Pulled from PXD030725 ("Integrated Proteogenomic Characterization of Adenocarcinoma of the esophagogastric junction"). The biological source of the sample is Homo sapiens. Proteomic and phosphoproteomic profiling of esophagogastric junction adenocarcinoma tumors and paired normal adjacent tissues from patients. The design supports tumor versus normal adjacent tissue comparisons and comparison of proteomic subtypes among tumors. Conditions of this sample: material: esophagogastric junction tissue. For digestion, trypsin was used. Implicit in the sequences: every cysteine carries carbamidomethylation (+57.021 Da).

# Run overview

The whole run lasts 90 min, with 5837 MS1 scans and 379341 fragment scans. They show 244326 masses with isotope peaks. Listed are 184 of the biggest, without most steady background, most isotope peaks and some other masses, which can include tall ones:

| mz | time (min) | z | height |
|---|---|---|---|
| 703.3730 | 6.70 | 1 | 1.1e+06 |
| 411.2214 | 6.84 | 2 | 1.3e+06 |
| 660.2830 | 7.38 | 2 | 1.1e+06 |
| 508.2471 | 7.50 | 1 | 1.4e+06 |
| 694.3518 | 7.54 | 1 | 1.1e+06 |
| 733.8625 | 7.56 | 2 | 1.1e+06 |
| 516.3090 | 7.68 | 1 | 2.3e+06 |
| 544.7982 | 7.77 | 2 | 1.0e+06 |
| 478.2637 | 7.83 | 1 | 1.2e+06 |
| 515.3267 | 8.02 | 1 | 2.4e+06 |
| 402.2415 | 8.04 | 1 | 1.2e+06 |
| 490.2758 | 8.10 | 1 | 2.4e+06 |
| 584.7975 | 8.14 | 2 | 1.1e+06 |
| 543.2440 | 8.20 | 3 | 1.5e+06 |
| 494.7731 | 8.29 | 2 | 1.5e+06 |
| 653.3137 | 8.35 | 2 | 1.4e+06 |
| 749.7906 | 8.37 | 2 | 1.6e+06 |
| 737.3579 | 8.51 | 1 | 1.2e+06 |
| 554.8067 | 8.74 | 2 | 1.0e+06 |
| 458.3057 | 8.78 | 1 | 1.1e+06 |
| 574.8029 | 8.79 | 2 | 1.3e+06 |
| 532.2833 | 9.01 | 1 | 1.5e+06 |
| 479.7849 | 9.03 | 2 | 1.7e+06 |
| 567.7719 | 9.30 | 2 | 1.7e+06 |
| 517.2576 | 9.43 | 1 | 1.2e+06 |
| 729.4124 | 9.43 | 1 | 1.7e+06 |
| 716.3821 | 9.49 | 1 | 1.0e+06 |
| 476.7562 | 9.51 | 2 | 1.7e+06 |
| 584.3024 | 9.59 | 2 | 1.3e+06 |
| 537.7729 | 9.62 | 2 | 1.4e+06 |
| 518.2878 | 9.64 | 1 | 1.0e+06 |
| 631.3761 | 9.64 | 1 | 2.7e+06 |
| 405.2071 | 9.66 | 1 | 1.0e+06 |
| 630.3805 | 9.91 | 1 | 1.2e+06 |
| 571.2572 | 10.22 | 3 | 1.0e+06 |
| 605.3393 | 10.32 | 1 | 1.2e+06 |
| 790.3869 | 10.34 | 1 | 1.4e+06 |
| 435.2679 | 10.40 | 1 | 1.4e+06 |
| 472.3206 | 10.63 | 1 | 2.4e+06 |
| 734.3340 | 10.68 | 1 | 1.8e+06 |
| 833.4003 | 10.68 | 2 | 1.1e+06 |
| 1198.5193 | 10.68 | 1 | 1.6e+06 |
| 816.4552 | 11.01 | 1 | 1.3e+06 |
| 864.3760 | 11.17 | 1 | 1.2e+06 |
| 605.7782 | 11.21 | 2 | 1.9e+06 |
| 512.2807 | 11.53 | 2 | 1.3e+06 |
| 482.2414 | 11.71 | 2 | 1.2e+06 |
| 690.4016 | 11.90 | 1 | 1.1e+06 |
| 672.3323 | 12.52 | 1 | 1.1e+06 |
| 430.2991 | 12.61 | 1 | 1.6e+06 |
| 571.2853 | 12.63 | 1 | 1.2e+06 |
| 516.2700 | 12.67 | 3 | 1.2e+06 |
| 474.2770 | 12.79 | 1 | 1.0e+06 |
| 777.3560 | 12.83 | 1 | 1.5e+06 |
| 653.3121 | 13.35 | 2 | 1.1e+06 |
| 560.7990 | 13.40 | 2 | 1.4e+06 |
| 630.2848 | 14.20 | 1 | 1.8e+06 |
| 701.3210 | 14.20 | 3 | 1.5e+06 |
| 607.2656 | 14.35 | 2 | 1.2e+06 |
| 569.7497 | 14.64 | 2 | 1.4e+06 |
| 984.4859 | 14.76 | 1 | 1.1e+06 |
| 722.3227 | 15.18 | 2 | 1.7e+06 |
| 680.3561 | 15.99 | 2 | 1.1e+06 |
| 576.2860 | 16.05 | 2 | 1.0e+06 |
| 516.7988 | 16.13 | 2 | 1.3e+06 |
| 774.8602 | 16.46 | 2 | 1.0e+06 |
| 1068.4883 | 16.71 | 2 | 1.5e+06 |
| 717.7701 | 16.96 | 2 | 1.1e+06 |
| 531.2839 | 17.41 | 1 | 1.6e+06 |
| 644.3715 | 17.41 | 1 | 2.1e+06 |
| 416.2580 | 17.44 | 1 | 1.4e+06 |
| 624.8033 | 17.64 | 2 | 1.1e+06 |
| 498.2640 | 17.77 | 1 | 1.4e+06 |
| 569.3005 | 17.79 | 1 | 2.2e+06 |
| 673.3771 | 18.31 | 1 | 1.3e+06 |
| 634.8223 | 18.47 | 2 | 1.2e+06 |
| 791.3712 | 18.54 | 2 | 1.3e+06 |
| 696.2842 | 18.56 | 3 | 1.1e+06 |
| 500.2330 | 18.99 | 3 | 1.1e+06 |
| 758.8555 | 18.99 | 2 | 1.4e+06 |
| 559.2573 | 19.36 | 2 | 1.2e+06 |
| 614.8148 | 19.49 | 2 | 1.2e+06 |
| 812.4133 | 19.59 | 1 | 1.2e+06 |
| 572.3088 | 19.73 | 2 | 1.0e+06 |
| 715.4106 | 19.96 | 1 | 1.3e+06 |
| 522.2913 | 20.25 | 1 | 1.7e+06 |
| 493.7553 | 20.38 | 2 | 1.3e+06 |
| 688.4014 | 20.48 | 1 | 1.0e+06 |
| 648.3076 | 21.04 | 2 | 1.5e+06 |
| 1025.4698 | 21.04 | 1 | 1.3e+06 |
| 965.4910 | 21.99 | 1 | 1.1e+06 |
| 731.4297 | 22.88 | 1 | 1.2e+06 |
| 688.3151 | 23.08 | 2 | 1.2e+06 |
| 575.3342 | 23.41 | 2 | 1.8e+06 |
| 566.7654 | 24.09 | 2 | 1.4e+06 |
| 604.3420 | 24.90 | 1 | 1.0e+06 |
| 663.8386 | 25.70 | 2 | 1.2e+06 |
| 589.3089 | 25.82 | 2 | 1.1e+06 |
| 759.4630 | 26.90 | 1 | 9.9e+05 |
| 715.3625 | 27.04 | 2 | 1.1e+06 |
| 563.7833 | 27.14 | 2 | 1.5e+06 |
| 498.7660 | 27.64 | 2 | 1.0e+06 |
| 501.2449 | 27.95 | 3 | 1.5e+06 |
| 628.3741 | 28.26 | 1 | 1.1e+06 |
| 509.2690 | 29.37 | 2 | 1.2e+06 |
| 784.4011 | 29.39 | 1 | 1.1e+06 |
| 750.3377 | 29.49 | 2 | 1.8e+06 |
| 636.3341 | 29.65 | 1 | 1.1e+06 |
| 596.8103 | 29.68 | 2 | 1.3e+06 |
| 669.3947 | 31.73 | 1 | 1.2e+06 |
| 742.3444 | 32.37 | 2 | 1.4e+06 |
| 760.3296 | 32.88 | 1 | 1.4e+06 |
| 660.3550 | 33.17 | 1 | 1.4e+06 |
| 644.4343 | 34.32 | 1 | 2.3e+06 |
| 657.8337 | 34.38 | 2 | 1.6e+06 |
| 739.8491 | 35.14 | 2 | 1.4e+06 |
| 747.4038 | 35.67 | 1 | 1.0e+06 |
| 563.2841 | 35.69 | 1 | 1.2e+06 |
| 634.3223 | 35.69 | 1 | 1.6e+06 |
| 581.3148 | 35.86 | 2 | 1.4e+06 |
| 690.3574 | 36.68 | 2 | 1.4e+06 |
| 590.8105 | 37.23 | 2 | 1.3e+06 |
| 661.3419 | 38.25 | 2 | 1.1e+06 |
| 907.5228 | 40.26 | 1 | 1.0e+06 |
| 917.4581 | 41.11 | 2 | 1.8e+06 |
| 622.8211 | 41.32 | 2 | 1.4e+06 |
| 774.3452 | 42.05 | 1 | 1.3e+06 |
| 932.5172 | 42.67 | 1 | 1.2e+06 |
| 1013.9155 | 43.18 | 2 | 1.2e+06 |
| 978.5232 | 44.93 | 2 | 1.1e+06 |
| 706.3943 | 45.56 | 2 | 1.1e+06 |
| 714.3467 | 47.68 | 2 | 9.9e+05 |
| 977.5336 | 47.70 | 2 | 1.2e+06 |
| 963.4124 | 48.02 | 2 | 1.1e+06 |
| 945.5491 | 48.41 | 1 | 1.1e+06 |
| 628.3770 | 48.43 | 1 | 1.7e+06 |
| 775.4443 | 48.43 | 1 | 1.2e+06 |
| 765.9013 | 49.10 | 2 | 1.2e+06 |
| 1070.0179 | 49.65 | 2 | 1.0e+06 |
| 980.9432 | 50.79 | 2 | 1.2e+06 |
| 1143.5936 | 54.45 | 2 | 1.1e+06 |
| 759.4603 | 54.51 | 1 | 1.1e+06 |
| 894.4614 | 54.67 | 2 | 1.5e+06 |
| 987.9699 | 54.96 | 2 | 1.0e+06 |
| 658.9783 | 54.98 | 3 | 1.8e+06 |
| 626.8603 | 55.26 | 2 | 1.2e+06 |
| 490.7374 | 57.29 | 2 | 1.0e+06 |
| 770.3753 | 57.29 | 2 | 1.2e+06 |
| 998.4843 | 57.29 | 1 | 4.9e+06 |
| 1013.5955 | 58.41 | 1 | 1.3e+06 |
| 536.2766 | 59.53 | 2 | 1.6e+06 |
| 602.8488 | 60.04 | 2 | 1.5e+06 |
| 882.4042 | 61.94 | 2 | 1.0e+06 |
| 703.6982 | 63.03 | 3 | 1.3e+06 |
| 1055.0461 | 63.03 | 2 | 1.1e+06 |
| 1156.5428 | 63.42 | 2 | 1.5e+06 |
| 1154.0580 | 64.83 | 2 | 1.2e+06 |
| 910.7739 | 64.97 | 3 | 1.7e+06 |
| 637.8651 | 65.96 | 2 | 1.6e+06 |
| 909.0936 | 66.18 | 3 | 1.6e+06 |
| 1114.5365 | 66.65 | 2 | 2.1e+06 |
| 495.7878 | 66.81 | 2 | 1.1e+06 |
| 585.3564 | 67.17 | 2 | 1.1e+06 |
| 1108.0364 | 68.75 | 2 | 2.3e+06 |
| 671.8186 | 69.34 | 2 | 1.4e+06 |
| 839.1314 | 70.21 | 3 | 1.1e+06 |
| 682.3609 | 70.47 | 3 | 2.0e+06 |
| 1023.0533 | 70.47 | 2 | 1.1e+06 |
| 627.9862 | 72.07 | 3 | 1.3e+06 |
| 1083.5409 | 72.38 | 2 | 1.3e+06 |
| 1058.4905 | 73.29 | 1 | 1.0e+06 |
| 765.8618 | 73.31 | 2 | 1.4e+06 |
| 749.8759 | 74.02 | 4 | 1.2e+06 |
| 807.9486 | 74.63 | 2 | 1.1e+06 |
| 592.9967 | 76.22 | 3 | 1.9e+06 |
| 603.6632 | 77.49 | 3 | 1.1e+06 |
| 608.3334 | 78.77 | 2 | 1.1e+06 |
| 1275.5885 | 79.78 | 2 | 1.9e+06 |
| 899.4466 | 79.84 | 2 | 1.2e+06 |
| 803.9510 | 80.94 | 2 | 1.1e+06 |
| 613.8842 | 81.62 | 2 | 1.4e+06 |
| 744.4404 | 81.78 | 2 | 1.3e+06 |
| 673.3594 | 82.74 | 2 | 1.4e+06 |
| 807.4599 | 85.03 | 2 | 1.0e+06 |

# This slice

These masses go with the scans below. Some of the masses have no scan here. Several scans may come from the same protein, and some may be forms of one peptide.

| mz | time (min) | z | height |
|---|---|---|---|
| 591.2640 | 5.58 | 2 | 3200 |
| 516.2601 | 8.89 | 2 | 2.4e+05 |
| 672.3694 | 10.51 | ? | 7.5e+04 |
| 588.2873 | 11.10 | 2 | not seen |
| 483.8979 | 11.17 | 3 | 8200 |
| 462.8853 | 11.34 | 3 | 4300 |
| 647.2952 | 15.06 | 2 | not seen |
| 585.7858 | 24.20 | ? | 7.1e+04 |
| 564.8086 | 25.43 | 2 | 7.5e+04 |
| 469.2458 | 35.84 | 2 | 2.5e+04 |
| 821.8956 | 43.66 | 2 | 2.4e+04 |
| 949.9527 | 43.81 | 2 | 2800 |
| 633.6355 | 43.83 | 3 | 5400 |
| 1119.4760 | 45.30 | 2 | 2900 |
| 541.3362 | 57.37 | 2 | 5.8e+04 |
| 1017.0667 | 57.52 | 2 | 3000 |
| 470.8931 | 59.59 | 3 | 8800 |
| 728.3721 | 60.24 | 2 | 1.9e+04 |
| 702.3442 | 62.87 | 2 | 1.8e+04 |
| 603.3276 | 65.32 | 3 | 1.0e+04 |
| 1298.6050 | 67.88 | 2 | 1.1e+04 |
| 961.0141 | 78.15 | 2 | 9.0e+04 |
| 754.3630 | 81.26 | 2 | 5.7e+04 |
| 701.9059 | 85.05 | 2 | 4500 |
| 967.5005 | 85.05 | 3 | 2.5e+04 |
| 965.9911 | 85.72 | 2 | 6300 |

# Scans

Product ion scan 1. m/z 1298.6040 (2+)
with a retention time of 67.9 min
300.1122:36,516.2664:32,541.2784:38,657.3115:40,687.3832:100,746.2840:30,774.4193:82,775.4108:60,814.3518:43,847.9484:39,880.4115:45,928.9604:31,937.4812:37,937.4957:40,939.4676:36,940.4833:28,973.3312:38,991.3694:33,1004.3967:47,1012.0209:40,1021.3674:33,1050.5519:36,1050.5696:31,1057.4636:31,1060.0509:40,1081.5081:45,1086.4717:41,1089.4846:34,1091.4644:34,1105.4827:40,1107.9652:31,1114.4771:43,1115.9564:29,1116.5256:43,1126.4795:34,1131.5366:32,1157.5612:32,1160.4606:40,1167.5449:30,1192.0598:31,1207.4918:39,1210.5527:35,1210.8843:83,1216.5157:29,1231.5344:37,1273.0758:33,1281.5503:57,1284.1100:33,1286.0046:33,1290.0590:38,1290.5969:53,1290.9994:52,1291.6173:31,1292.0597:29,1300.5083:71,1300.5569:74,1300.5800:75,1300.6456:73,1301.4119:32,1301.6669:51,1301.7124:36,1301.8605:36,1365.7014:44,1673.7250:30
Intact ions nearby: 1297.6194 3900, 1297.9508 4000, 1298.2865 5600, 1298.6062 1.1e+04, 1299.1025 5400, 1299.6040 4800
Peak assignments:
- y6, 687.3832
- y7, 774.4193
- y8, 937.4812
- y9, 1050.5696
- y12, 1365.7014
Candidate sequences:
  LENEGSDEDIETDVLYSPQMALK (low)
Protein: Protein O-GlcNAcase (OGA, O60502), if the peptide is right

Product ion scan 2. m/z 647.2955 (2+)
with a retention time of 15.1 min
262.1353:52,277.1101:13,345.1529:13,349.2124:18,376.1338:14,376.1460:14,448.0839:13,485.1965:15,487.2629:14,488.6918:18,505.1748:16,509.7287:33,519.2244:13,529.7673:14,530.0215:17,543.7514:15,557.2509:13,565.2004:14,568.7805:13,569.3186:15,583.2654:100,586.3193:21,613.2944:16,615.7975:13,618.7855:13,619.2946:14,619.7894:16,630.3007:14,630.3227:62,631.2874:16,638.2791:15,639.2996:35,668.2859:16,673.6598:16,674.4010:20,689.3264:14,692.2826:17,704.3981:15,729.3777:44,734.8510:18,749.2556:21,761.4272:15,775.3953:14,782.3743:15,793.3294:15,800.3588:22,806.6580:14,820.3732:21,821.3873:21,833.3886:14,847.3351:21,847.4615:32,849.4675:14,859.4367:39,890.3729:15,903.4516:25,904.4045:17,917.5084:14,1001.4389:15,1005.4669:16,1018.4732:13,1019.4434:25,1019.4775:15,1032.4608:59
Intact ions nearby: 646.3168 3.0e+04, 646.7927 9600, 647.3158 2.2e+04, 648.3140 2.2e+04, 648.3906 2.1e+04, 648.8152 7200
Peak assignments:
- y2, 262.1353
- y5, 630.3227
- y6, 729.3777
- y8, 1018.4732
- y8++, 509.7287
- y9++, 583.2654
- y10++, 618.7855
- b5, 565.2004
- b7, 820.3732
- b9, 1032.4608
- y5-NH3, 613.2944
- y8-NH3, 1001.4389
- precursor-H2O++, 638.2791
- y8 M+1, 1019.4775
Candidate sequences:
  GAFCEVRPDDK (high)
Protein: Protein O-GlcNAcase (OGA, O60502)

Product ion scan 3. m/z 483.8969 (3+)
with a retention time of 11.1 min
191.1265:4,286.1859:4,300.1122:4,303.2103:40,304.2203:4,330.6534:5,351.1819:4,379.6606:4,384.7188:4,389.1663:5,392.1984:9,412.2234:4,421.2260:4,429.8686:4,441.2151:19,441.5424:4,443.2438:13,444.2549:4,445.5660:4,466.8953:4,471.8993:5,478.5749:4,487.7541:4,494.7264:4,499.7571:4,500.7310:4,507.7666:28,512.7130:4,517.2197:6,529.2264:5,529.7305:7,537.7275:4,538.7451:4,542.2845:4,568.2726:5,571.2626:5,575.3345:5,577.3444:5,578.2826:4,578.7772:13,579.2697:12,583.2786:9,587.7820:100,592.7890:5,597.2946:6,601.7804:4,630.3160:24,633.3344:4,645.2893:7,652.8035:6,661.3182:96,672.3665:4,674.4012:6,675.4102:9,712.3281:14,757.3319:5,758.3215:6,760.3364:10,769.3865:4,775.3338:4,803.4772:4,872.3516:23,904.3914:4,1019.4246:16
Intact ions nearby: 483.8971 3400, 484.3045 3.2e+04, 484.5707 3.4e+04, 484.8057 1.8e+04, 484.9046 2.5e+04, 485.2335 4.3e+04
Peak assignments:
- y2, 303.2103
- y5, 630.3160
- y7++, 443.2438
- y8++, 507.7666
- y9++, 587.7820
- y10++, 661.3182
- y10+++, 441.2151
- y2-NH3, 286.1859
- y6-NH3, 769.3865
- y9-H2O++, 578.7772
- y9-NH3++, 579.2697
- y10-NH3++, 652.8035
Candidate sequences:
  GAFCEVRPDDKR (high)
Protein: Protein O-GlcNAcase (OGA, O60502)

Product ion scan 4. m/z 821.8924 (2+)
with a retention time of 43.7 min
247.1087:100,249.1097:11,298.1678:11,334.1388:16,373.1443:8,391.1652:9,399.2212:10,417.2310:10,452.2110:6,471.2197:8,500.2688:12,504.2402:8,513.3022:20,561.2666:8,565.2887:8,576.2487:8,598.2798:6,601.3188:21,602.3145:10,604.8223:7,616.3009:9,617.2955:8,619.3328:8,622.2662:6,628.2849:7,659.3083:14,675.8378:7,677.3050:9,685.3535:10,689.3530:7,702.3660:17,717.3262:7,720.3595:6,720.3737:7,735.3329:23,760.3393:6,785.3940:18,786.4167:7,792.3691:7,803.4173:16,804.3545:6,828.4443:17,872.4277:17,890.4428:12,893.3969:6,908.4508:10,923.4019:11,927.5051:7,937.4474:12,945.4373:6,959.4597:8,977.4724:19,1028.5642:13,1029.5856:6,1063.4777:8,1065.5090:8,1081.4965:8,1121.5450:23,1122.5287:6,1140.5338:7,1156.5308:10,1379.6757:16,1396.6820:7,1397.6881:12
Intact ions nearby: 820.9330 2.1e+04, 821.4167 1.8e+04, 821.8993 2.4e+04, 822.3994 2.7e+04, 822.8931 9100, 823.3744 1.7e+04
Peak assignments:
- y2, 247.1087
- y3, 334.1388
- y4, 391.1652
- y5, 504.2402
- y6, 561.2666
- y8, 735.3329
- y10, 923.4019
- b4, 417.2310
- b6, 619.3328
- b7, 720.3737
- b9, 908.4508
- b15, 1396.6820
- y4-H2O, 373.1443
- y8-H2O, 717.3262
- y9-H2O, 804.3545
- b4-H2O, 399.2212
- b5-H2O, 500.2688
- b6-H2O, 601.3188
- b7-H2O, 702.3660
- b8-H2O, 803.4173
- b9-H2O, 890.4428
- b10-H2O, 977.4724
- b12-H2O, 1121.5450
- b15 M+1, 1397.6881
Candidate sequences:
  TTITTTTTSSSGLGSPM (high)
Protein: Myeloid-associated differentiation marker (MYADM, Q96S97)

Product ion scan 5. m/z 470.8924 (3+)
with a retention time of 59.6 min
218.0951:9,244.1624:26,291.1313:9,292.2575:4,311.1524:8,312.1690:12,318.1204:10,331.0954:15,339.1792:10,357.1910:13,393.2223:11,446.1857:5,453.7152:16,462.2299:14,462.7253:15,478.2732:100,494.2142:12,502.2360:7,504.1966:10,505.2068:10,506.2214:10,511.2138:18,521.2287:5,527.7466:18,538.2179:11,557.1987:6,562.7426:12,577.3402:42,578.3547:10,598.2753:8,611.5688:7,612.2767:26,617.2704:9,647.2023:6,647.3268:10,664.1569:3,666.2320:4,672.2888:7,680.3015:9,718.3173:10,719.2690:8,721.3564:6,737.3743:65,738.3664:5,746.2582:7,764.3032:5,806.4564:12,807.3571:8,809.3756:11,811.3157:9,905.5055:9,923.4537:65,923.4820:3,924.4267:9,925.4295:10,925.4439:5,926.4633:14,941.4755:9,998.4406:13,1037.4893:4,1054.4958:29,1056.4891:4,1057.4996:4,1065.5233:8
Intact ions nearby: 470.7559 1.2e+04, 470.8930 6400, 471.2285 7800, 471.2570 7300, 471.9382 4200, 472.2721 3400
Peak assignments:
- y2, 244.1624
- y4, 478.2732
- y5, 577.3402
- y6, 737.3743
- y7, 923.4537
- y7++, 462.2299
- y8, 1054.4958
- y8++, 527.7466
- b3, 357.1910
- y7-NH3++, 453.7152
- y9-NH3++, 612.2767
- b3-H2O, 339.1792
- WCV internal, 446.1857
- CVPH internal, 494.2142
Candidate sequences:
  GIWMWCVPHPK (high)
Protein: Guanylate-binding protein 1 (GBP1, P32455) (or a close relative)

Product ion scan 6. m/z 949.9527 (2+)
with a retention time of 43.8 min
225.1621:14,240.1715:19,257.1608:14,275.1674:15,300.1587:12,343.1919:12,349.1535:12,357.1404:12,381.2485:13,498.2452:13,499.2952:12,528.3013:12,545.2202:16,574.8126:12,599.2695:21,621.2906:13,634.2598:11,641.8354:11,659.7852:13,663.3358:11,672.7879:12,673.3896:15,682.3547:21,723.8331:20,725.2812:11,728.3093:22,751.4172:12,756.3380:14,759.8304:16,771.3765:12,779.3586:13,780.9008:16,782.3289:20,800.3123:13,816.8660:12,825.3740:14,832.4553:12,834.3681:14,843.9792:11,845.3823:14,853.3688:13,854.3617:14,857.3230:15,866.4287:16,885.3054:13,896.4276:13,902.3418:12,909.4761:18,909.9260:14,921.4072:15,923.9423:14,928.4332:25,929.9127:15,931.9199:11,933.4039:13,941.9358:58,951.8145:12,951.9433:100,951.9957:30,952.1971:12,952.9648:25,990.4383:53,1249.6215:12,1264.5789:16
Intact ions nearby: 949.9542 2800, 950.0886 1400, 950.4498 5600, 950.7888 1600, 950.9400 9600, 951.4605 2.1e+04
Peak assignments:
- y2, 275.1674
- y6, 782.3289
- y7, 853.3688
- y8, 990.4383
- y12++, 759.8304
- b4, 381.2485
- b6, 682.3547
- b8, 909.4761
- y2-H2O, 257.1608
- b7-NH3, 779.3586
- a3, 240.1715
Candidate sequences:
  APVIWDNIHANDYDQK (fairly high)
Protein: Protein O-GlcNAcase (OGA, O60502)

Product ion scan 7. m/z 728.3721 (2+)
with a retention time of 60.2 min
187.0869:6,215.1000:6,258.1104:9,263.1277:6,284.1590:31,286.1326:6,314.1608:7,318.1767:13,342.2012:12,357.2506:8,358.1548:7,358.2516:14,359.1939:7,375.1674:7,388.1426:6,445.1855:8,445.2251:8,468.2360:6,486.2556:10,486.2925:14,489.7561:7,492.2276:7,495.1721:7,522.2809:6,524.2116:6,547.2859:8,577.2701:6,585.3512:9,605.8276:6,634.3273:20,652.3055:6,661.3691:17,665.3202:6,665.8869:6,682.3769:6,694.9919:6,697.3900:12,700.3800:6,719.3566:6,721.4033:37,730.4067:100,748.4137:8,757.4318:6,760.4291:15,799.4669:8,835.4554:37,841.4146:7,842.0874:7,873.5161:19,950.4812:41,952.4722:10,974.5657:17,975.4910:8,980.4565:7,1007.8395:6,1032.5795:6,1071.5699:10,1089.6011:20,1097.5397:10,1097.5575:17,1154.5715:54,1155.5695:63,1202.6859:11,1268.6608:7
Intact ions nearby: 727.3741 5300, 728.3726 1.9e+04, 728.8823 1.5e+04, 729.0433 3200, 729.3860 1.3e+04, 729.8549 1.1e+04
Peak assignments:
- y3, 357.2506
- y4, 486.2925
- y5, 585.3512
- y6, 748.4137
- y7, 835.4554
- y8, 950.4812
- y9, 1097.5575
- y10, 1154.5715
- y11++, 634.3273
- b4, 359.1939
- y6-H2O, 730.4067
- b3-H2O, 284.1590
- precursor-H2O++, 719.3566
- y10 M+1, 1155.5695
Candidate sequences:
  STLGFDSYVEPLK (high)
Protein: Nuclear transcription factor Y subunit beta (NFYB, P25208)

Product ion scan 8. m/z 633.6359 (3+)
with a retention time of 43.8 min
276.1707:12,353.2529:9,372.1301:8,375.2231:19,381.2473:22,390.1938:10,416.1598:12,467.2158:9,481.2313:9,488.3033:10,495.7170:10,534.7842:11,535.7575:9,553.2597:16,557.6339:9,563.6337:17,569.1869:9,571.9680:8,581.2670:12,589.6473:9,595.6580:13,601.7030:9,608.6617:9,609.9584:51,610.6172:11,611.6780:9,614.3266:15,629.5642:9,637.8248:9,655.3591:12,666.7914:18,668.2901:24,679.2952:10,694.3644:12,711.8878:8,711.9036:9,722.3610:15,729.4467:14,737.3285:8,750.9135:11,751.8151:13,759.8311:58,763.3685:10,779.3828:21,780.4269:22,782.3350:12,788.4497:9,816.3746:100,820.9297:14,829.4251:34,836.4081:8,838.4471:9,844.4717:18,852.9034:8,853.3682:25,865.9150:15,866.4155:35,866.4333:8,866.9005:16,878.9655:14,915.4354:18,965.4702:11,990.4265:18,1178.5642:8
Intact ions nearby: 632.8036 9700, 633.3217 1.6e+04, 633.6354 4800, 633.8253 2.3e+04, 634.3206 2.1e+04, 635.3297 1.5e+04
The same neutral mass as scan 6, in a different charge state and at about the same time. The peaks in common include that scan's b4, y6, y7, y8 and y12++.
Peak assignments:
- y3, 390.1938
- y4, 553.2597
- y5, 668.2901
- y6, 782.3350
- y7, 853.3682
- y8, 990.4265
- y8++, 495.7170
- y11++, 666.7914
- y12++, 759.8311
- y13++, 816.3746
- y14++, 865.9150
- y15+++, 609.9584
- b4, 381.2473
- b7-NH3, 779.3828
- a4, 353.2529
Candidate sequences:
  APVIWDNIHANDYDQK (high)
Protein: Protein O-GlcNAcase (OGA, O60502)

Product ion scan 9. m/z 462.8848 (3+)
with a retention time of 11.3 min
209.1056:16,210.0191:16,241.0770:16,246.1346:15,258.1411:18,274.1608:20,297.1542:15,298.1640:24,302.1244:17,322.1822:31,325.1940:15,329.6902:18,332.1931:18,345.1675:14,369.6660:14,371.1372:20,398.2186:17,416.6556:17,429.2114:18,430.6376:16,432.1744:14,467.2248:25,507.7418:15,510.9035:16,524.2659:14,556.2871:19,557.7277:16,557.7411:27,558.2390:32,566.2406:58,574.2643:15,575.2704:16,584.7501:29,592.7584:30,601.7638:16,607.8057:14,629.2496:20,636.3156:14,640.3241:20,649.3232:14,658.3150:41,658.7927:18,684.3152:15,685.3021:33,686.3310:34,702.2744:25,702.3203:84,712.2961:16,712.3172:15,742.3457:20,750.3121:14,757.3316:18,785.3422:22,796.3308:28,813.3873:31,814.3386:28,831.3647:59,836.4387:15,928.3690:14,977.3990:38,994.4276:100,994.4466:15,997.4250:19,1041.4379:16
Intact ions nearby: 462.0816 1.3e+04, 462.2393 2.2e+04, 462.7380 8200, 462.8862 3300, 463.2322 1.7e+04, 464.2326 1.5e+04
Peak assignments:
- y3, 332.1931
- y5, 574.2643
- y6, 702.3203
- y7, 831.3647
- y8, 994.4276
- y9++, 566.2406
- y10++, 601.7638
- y11++, 658.3150
- b5, 556.2871
- b7, 813.3873
- y2-NH3, 258.1411
- y6-NH3, 685.3021
- y7-NH3, 814.3386
- y8-NH3, 977.3990
- y10-H2O++, 592.7584
- QQ(-nh3)M internal, 371.1372
Candidate sequences:
  AIAHYEQQ(-nh3)MGQK (medium)
Protein: Guanylate-binding protein 1 (GBP1, P32455) (or a close relative), if the peptide is right

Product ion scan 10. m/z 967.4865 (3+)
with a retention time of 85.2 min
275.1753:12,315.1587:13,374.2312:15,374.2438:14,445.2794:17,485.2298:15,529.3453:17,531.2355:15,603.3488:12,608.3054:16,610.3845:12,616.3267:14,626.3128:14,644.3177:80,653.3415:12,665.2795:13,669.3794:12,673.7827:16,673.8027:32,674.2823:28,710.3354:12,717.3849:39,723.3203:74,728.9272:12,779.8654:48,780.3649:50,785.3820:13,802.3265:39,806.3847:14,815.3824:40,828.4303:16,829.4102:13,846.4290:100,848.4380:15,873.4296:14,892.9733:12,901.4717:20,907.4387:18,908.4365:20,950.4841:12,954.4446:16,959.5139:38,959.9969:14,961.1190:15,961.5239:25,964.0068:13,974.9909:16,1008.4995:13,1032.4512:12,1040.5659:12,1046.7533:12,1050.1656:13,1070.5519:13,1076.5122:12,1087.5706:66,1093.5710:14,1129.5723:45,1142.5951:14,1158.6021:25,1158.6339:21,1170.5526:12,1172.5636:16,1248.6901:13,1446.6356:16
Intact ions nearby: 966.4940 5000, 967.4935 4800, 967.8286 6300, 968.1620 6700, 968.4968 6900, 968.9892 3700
Peak assignments:
- y2, 275.1753
- y3, 374.2438
- y4, 445.2794
- y6, 603.3488
- y7, 717.3849
- y8, 846.4290
- y9, 959.5139
- y10, 1087.5706
- y11, 1158.6021
- b6, 531.2355
- b7, 644.3177
- b10, 1032.4512
- y8-H2O, 828.4303
- y8-NH3, 829.4102
- y10-NH3, 1070.5519
- b7-H2O, 626.3128
- a7, 616.3267
Candidate sequences:
  AISSGDLPCMENAVLALAQIENSAAVQK (fairly high)
Protein: Guanylate-binding protein 1 (GBP1, P32455)

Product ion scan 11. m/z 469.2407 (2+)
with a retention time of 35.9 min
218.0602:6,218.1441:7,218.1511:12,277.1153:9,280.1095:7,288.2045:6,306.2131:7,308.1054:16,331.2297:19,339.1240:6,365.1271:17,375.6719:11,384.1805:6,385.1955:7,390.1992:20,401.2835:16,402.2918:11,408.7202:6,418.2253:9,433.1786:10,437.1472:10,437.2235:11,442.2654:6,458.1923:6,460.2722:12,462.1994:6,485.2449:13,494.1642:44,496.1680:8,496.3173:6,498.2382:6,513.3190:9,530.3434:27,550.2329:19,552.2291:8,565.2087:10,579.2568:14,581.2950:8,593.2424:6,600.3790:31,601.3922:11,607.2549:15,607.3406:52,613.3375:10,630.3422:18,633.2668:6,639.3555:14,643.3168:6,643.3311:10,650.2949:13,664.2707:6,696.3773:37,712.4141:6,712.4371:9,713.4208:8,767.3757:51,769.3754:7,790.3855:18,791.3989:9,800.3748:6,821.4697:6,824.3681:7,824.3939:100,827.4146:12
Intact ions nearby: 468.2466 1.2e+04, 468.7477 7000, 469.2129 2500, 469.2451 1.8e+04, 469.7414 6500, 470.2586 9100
Peak assignments:
- y2, 218.1511
- y3, 331.2297
- y4, 460.2722
- y5, 607.3406
- y6, 767.3757
- y7, 824.3939
- b5, 607.2549
- y4-H2O, 442.2654
- y6-NH3++, 375.6719
- a5, 579.2568
- GCF internal, 365.1271
- FEI internal, 390.1992
- CFE internal, 437.1472
- CFEI internal, 550.2329
Candidate sequences:
  LGCFEIAK (high)
Protein: Protein O-GlcNAcase (OGA, O60502)

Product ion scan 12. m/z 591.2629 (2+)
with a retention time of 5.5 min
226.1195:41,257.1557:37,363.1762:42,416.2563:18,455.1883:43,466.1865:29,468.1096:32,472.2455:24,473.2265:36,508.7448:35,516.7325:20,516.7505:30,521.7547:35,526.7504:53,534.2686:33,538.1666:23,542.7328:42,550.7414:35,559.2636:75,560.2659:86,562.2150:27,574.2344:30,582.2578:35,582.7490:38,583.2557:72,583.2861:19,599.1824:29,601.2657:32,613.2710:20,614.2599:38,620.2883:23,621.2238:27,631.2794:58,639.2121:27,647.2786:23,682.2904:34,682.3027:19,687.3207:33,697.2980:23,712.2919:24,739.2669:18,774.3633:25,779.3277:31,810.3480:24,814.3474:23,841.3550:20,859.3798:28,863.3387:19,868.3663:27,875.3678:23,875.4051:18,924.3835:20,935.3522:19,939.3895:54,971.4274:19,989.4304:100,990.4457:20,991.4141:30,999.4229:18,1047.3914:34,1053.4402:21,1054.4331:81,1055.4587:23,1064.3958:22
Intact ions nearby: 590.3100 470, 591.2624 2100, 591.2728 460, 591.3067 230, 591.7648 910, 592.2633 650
Peak assignments:
- y5, 682.2904
- y6, 810.3480
- y7, 939.3895
- y8, 1053.4402
- y8-CH4SO, 989.4304
- b2-NH3, 226.1195
- b5-H2O, 613.2710
- b5-NH3, 614.2599
- b8-CH4SO, 971.4274
- precursor-H2O++, 582.2578
- precursor-NH3++, 582.7490
Candidate sequences:
  KNEQMM(ox)EQK (medium)
  KNEQM(ox)MEQK (very low)
The peaks do not settle the modification site.
Protein: Guanylate-binding protein 1 (GBP1, P32455)

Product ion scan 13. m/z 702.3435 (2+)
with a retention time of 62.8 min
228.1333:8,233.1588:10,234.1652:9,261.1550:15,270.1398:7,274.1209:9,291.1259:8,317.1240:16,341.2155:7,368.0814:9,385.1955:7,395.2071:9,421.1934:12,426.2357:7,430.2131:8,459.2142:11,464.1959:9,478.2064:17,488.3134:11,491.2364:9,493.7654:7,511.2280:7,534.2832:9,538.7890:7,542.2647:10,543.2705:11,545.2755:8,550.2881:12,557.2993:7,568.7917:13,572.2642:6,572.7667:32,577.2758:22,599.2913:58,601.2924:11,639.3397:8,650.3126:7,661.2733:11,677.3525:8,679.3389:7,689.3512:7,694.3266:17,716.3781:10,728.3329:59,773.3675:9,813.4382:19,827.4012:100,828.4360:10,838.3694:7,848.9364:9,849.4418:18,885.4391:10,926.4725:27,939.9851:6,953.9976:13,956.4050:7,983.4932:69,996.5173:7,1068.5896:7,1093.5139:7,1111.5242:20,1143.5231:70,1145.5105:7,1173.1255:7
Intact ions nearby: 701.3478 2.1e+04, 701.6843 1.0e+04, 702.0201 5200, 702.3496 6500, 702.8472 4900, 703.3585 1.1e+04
Peak assignments:
- y3, 395.2071
- y4, 542.2647
- y5, 599.2913
- y6, 728.3329
- y7, 827.4012
- y8, 926.4725
- y9, 983.4932
- y10, 1143.5231
- y10++, 572.2642
- b2, 261.1550
- b3, 421.1934
- b4, 478.2064
- b5, 577.2758
- LC internal, 274.1209
- CGV internal, 317.1240
- LCGV internal, 430.2131
Candidate sequences:
  FLCGVVEGFYGR (high)
Protein: Protein O-GlcNAcase (OGA, O60502)

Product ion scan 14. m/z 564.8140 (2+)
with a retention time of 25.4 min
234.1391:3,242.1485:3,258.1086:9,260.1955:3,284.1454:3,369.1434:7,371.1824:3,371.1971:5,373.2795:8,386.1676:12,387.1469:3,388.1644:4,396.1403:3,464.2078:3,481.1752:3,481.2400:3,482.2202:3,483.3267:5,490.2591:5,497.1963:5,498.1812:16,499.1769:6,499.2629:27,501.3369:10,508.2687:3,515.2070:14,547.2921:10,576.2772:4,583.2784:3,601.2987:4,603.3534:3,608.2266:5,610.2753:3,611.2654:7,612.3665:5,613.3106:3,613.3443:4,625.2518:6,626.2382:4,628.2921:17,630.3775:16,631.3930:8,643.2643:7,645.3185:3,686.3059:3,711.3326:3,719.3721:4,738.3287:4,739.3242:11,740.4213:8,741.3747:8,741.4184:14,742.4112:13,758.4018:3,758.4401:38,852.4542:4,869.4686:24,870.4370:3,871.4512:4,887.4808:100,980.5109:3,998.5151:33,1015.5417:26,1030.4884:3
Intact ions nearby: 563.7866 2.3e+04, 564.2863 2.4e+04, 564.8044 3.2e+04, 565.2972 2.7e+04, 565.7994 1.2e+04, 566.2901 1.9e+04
Peak assignments:
- y2, 260.1955
- y3, 373.2795
- y4, 501.3369
- y5, 630.3775
- y6, 758.4401
- y7, 887.4808
- y8, 1015.5417
- y8++, 508.2687
- b2, 242.1485
- b5, 628.2921
- y4-H2O, 483.3267
- y5-H2O, 612.3665
- y6-H2O, 740.4213
- y6-NH3, 741.4184
- y7-H2O, 869.4686
- y8-NH3, 998.5151
- y8-H2O++, 499.2629
- b4-H2O, 481.2400
- b4-NH3, 482.2202
- b5-H2O, 610.2753
- b5-NH3, 611.2654
- b6-H2O, 738.3287
- b6-NH3, 739.3242
- QE internal, 258.1086
- QEQ internal, 386.1676
- EQE internal, 387.1469
- QEQE internal, 515.2070
Candidate sequences:
  LQEQEQLLK (high)
Protein: Guanylate-binding protein 1 (GBP1, P32455)

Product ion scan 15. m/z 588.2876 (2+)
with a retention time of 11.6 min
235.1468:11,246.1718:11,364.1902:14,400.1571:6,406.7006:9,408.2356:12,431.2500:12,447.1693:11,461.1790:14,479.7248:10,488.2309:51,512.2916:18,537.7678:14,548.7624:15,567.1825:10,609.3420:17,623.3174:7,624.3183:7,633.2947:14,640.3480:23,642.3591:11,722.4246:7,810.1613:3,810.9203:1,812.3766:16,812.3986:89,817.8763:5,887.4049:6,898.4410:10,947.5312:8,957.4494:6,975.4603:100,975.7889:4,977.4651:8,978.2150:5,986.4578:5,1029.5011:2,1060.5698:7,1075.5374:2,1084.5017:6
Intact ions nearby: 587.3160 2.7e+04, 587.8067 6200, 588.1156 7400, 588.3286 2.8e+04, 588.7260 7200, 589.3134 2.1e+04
Peak assignments:
- y4, 512.2916
- y5, 640.3480
- y7, 812.3986
- y7++, 406.7006
- y8, 975.4603
- y8++, 488.2309
- y9++, 537.7678
- b3, 364.1902
- y3-NH3, 408.2356
- y5-NH3, 623.3174
- y8-H2O, 957.4494
- y8-NH3++, 479.7248
Candidate sequences:
  TVYGDQSLHR (high)
Protein: OTU domain-containing protein 1 (OTUD1, Q5VV17)

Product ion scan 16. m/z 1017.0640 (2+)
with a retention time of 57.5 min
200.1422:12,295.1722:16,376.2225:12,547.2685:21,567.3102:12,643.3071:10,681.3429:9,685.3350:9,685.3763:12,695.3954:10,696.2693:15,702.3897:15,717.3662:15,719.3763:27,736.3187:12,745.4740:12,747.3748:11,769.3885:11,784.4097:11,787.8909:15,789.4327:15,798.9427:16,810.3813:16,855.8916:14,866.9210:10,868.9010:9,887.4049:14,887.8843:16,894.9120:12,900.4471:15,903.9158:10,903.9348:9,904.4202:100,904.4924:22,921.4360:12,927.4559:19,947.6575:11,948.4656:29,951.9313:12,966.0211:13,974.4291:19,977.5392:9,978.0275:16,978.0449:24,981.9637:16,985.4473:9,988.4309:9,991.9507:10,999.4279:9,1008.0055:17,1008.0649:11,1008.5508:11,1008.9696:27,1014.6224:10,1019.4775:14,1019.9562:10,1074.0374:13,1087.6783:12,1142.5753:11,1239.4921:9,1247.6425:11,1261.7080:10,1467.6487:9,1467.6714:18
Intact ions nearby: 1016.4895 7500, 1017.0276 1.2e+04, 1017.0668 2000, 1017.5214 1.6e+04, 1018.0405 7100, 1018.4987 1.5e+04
Peak assignments:
- y5, 547.2685
- y7, 717.3662
- y17++, 904.4924
- b7, 745.4740
- y13-H2O++, 685.3763
- y15-NH3++, 798.9427
- precursor-H2O++, 1008.0649
- precursor-NH3++, 1008.5508
Candidate sequences:
  KPGHILVLLDTEGLGDVEK (low)
Protein: Guanylate-binding protein 1 (GBP1, P32455), if the peptide is right

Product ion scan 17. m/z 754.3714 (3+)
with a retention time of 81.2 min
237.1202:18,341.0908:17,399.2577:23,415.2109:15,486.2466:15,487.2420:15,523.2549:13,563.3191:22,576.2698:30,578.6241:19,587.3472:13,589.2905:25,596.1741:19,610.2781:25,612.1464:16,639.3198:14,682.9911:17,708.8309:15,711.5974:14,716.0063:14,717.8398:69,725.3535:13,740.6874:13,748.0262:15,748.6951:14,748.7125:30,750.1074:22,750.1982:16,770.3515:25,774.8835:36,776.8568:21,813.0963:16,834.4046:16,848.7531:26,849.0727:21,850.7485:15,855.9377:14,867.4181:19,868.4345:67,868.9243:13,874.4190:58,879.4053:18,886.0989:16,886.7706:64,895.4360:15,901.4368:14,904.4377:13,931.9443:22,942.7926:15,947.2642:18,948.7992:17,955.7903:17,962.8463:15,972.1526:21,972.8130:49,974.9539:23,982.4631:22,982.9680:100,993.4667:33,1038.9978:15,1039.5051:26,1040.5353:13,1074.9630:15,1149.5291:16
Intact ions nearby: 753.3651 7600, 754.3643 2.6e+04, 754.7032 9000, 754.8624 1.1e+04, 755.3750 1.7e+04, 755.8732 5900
Peak assignments:
- y7, 874.4190
- y8++, 487.2420
- y10++, 589.2905
- y12++, 717.8398
- y14++, 867.4181
- y15++, 931.9443
- y16++, 982.4631
- y17++, 1038.9978
- b4, 399.2577
- y12-H2O++, 708.8309
- precursor-NH3+++, 748.7125
- y17++ M+1, 1039.5051
Candidate sequences:
  LALTEWLQEFGVPHQYSSR (fairly high)
Protein: Protein O-GlcNAcase (OGA, O60502)

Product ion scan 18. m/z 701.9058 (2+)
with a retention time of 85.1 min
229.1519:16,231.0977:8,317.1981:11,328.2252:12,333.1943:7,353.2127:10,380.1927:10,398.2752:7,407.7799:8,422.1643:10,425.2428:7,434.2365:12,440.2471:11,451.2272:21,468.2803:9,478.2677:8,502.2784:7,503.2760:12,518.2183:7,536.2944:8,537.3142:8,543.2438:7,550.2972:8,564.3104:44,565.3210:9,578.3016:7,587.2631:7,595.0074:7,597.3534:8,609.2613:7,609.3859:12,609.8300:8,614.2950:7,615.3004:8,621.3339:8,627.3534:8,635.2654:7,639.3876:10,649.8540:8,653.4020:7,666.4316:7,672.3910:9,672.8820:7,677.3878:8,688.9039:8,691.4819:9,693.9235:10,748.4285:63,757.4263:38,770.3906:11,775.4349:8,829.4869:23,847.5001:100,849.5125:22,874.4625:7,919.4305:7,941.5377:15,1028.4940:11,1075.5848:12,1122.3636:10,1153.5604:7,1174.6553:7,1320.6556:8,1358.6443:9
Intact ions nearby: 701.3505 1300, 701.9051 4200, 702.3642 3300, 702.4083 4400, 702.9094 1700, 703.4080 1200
Peak assignments:
- y2, 229.1519
- y3, 328.2252
- b3, 380.1927
- b4, 451.2272
- b5, 564.3104
- b6, 677.3878
- b7, 748.4285
- b8, 847.5001
- b10, 1075.5848
- b11, 1174.6553
- b8-H2O, 829.4869
- b12-H2O++, 627.3534
Candidate sequences:
  EHLALLAVPMVPL (high)
Protein: Acetyl-coenzyme A transporter 1 (SLC33A1, O00400)

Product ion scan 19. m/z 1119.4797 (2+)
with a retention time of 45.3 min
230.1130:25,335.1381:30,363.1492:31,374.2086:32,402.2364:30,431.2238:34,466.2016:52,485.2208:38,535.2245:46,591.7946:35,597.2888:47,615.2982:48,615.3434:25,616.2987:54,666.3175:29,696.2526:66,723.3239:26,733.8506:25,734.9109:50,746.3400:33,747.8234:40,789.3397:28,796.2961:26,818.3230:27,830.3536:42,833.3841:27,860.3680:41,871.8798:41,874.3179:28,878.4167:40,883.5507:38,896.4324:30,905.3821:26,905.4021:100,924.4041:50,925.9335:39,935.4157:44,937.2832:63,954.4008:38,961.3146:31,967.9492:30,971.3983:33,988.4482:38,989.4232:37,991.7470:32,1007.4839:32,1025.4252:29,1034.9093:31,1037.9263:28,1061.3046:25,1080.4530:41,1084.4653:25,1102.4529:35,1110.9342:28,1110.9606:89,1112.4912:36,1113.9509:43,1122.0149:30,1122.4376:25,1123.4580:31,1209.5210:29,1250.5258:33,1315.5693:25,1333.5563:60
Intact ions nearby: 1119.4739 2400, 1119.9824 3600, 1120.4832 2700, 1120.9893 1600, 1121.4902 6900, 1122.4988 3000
Peak assignments:
- y4, 535.2245
- y7, 905.4021
- y10, 1250.5258
- b6, 615.2982
- b7, 746.3400
- b8, 860.3680
- b9, 988.4482
- b12, 1333.5563
- y17-H2O++, 1025.4252
- b6-H2O, 597.2888
- b9-NH3, 971.3983
- b12-H2O, 1315.5693
- precursor-NH3++, 1110.9606
Candidate sequences:
  AVETDVMNQETDPLCAECR (fairly high)
Protein: Pseudouridylate synthase RPUSD2 (RPUSD2, Q8IZ73)

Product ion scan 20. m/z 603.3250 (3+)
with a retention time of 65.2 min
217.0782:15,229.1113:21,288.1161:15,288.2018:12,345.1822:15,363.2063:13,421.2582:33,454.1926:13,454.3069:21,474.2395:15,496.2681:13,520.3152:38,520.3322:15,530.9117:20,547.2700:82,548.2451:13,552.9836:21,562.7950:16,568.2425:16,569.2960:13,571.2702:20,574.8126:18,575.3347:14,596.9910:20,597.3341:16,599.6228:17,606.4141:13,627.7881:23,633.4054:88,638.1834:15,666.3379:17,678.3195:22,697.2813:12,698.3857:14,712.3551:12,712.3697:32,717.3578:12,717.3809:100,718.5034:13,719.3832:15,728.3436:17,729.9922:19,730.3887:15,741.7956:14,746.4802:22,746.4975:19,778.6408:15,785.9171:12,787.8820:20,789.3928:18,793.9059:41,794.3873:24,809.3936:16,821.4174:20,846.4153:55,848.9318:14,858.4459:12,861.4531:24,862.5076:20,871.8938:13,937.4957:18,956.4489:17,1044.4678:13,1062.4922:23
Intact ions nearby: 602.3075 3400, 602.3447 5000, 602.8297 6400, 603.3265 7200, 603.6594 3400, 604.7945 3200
Peak assignments:
- y5, 547.2700
- y7, 717.3809
- y8, 846.4153
- y9++, 474.2395
- y10, 1062.4922
- b4, 421.2582
- b5, 520.3322
- b6, 633.4054
- b7, 746.4975
- b11++, 574.8126
- y10-H2O, 1044.4678
- precursor-H2O+++, 597.3341
Candidate sequences:
  GHILVLLDTEGLGDVEK (high)
Protein: Guanylate-binding protein 1 (GBP1, P32455)

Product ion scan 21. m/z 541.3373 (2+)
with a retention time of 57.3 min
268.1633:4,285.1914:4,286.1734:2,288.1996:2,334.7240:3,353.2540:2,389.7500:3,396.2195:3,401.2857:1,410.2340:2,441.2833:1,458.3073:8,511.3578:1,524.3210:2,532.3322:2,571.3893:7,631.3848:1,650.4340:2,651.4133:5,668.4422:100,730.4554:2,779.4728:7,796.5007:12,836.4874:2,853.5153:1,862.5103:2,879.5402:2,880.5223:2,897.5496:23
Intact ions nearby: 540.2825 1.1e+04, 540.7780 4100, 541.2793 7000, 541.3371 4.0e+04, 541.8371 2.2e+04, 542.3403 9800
Peak assignments:
- y2, 288.1996
- y3, 401.2857
- y4, 458.3073
- y5, 571.3893
- y6, 668.4422
- y6++, 334.7240
- y7, 796.5007
- y8, 897.5496
- b3, 286.1734
- y4-NH3, 441.2833
- y6-NH3, 651.4133
- y7-NH3, 779.4728
- y8-H2O, 879.5402
- y8-NH3, 880.5223
- b3-H2O, 268.1633
- b4-H2O, 396.2195
- precursor-H2O++, 532.3322
Candidate sequences:
  ALTQPLGLLR (high)
Protein: Myeloid-associated differentiation marker (MYADM, Q96S97)

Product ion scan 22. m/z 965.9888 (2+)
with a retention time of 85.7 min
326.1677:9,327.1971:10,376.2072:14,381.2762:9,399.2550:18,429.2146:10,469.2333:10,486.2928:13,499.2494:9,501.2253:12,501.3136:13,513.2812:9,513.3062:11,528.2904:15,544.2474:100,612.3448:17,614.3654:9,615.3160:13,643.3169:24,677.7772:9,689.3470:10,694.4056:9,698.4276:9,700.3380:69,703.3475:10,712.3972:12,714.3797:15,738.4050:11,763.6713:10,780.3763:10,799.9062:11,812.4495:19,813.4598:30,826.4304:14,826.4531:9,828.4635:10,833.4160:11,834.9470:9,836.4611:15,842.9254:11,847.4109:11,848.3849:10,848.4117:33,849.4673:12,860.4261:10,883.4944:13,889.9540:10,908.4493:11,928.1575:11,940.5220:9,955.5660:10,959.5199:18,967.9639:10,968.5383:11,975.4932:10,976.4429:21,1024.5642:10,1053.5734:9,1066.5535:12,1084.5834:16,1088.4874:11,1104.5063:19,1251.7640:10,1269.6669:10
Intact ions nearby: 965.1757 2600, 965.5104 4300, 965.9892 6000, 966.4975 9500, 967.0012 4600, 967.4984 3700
Peak assignments:
- y4, 544.2474
- y5, 643.3169
- y6, 700.3380
- y7, 847.4109
- y8, 976.4429
- y9, 1104.5063
- b4, 399.2550
- b6, 714.3797
- b9-H2O, 1066.5535
- EWL internal, 429.2146
Candidate sequences:
  LALTEWLQEFGVPHQY (high)
Protein: Protein O-GlcNAcase (OGA, O60502)

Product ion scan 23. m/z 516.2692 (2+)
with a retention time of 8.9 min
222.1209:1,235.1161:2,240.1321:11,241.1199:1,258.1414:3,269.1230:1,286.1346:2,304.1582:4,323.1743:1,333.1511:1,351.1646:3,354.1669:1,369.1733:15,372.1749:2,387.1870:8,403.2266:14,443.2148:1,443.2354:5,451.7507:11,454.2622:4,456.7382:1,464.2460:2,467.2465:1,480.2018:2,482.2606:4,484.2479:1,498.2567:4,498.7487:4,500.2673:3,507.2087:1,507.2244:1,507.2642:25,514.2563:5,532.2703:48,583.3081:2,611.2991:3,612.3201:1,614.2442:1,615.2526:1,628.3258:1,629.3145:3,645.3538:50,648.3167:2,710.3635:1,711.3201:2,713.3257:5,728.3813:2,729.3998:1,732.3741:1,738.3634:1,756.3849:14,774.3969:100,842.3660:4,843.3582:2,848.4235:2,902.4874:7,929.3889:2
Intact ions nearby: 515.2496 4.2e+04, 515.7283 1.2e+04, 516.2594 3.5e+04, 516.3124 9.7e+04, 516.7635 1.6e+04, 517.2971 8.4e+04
Peak assignments:
- y2, 304.1582
- y3, 403.2266
- y4, 532.2703
- y5, 645.3538
- y6, 774.3969
- y7, 902.4874
- y7++, 451.7507
- b2, 258.1414
- b3, 387.1870
- b4, 500.2673
- b5, 629.3145
- b6, 728.3813
- y4-H2O, 514.2563
- y5-NH3, 628.3258
- y6-H2O, 756.3849
- y7-NH3++, 443.2354
- b2-H2O, 240.1321
- b2-NH3, 241.1199
- b3-H2O, 369.1733
- b4-H2O, 482.2606
- b5-H2O, 611.2991
- b6-H2O, 710.3635
- precursor-H2O++, 507.2642
- EIE-H2O internal, 354.1669
- EIE internal, 372.1749
Candidate sequences:
  EKEIEVER (high)
Protein: Guanylate-binding protein 1 (GBP1, P32455)

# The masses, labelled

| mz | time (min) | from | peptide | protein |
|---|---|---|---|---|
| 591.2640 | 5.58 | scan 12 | KNEQMM(ox)EQK (site uncertain) | GBP1 |
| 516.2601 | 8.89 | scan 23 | EKEIEVER | GBP1 |
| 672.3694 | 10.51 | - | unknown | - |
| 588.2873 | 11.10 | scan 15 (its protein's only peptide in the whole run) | TVYGDQSLHR | OTUD1 (rests on one peptide) |
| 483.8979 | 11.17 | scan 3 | GAFCEVRPDDKR | OGA |
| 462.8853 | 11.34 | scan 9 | AIAHYEQQ(-nh3)MGQK (uncertain) | GBP1 (or a close relative), if the peptide is right |
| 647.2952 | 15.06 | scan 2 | GAFCEVRPDDK | OGA |
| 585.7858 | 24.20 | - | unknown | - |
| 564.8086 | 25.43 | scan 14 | LQEQEQLLK | GBP1 |
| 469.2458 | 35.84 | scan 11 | LGCFEIAK | OGA |
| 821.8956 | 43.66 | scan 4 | TTITTTTTSSSGLGSPM | MYADM |
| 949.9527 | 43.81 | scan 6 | APVIWDNIHANDYDQK | OGA |
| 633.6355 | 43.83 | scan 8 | APVIWDNIHANDYDQK | OGA |
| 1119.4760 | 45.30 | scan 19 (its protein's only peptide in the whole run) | AVETDVMNQETDPLCAECR | RPUSD2 (rests on one peptide) |
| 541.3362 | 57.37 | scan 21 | ALTQPLGLLR | MYADM |
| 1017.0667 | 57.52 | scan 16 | KPGHILVLLDTEGLGDVEK (uncertain) | GBP1, if the peptide is right |
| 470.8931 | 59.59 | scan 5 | GIWMWCVPHPK | GBP1 (or a close relative) |
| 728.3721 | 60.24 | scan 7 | STLGFDSYVEPLK | NFYB |
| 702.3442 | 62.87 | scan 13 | FLCGVVEGFYGR | OGA |
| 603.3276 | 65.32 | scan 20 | GHILVLLDTEGLGDVEK | GBP1 |
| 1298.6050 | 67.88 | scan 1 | LENEGSDEDIETDVLYSPQMALK (uncertain) | OGA, if the peptide is right |
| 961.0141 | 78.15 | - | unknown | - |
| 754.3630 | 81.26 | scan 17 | LALTEWLQEFGVPHQYSSR | OGA |
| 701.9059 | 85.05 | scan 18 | EHLALLAVPMVPL | SLC33A1 |
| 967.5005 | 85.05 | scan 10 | AISSGDLPCMENAVLALAQIENSAAVQK | GBP1 |
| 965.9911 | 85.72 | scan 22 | LALTEWLQEFGVPHQY | OGA |

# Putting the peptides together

- Scans 2, 3, 6, 8, 11, 13, 17 and 22: 7 peptides of Protein O-GlcNAcase (OGA, O60502). These scans cover residues 60-71, 274-289, 382-400, 875-886 and 894-901 of its 916 residues. Scan 1 may belong here too.
- Scans 4 and 21: 2 peptides of Myeloid-associated differentiation marker (MYADM, Q96S97). These scans cover residues 8-24 and 31-40 of its 322 residues.
- Scans 5, 10, 12, 14, 20 and 23: 6 peptides of Guanylate-binding protein 1 (GBP1, P32455). These scans cover residues 77-87, 90-106, 303-330, 486-493, 512-520 and 554-562 of its 592 residues. 1 of the peptides could also come from a close relative. Scans 9 and 16 may belong here too.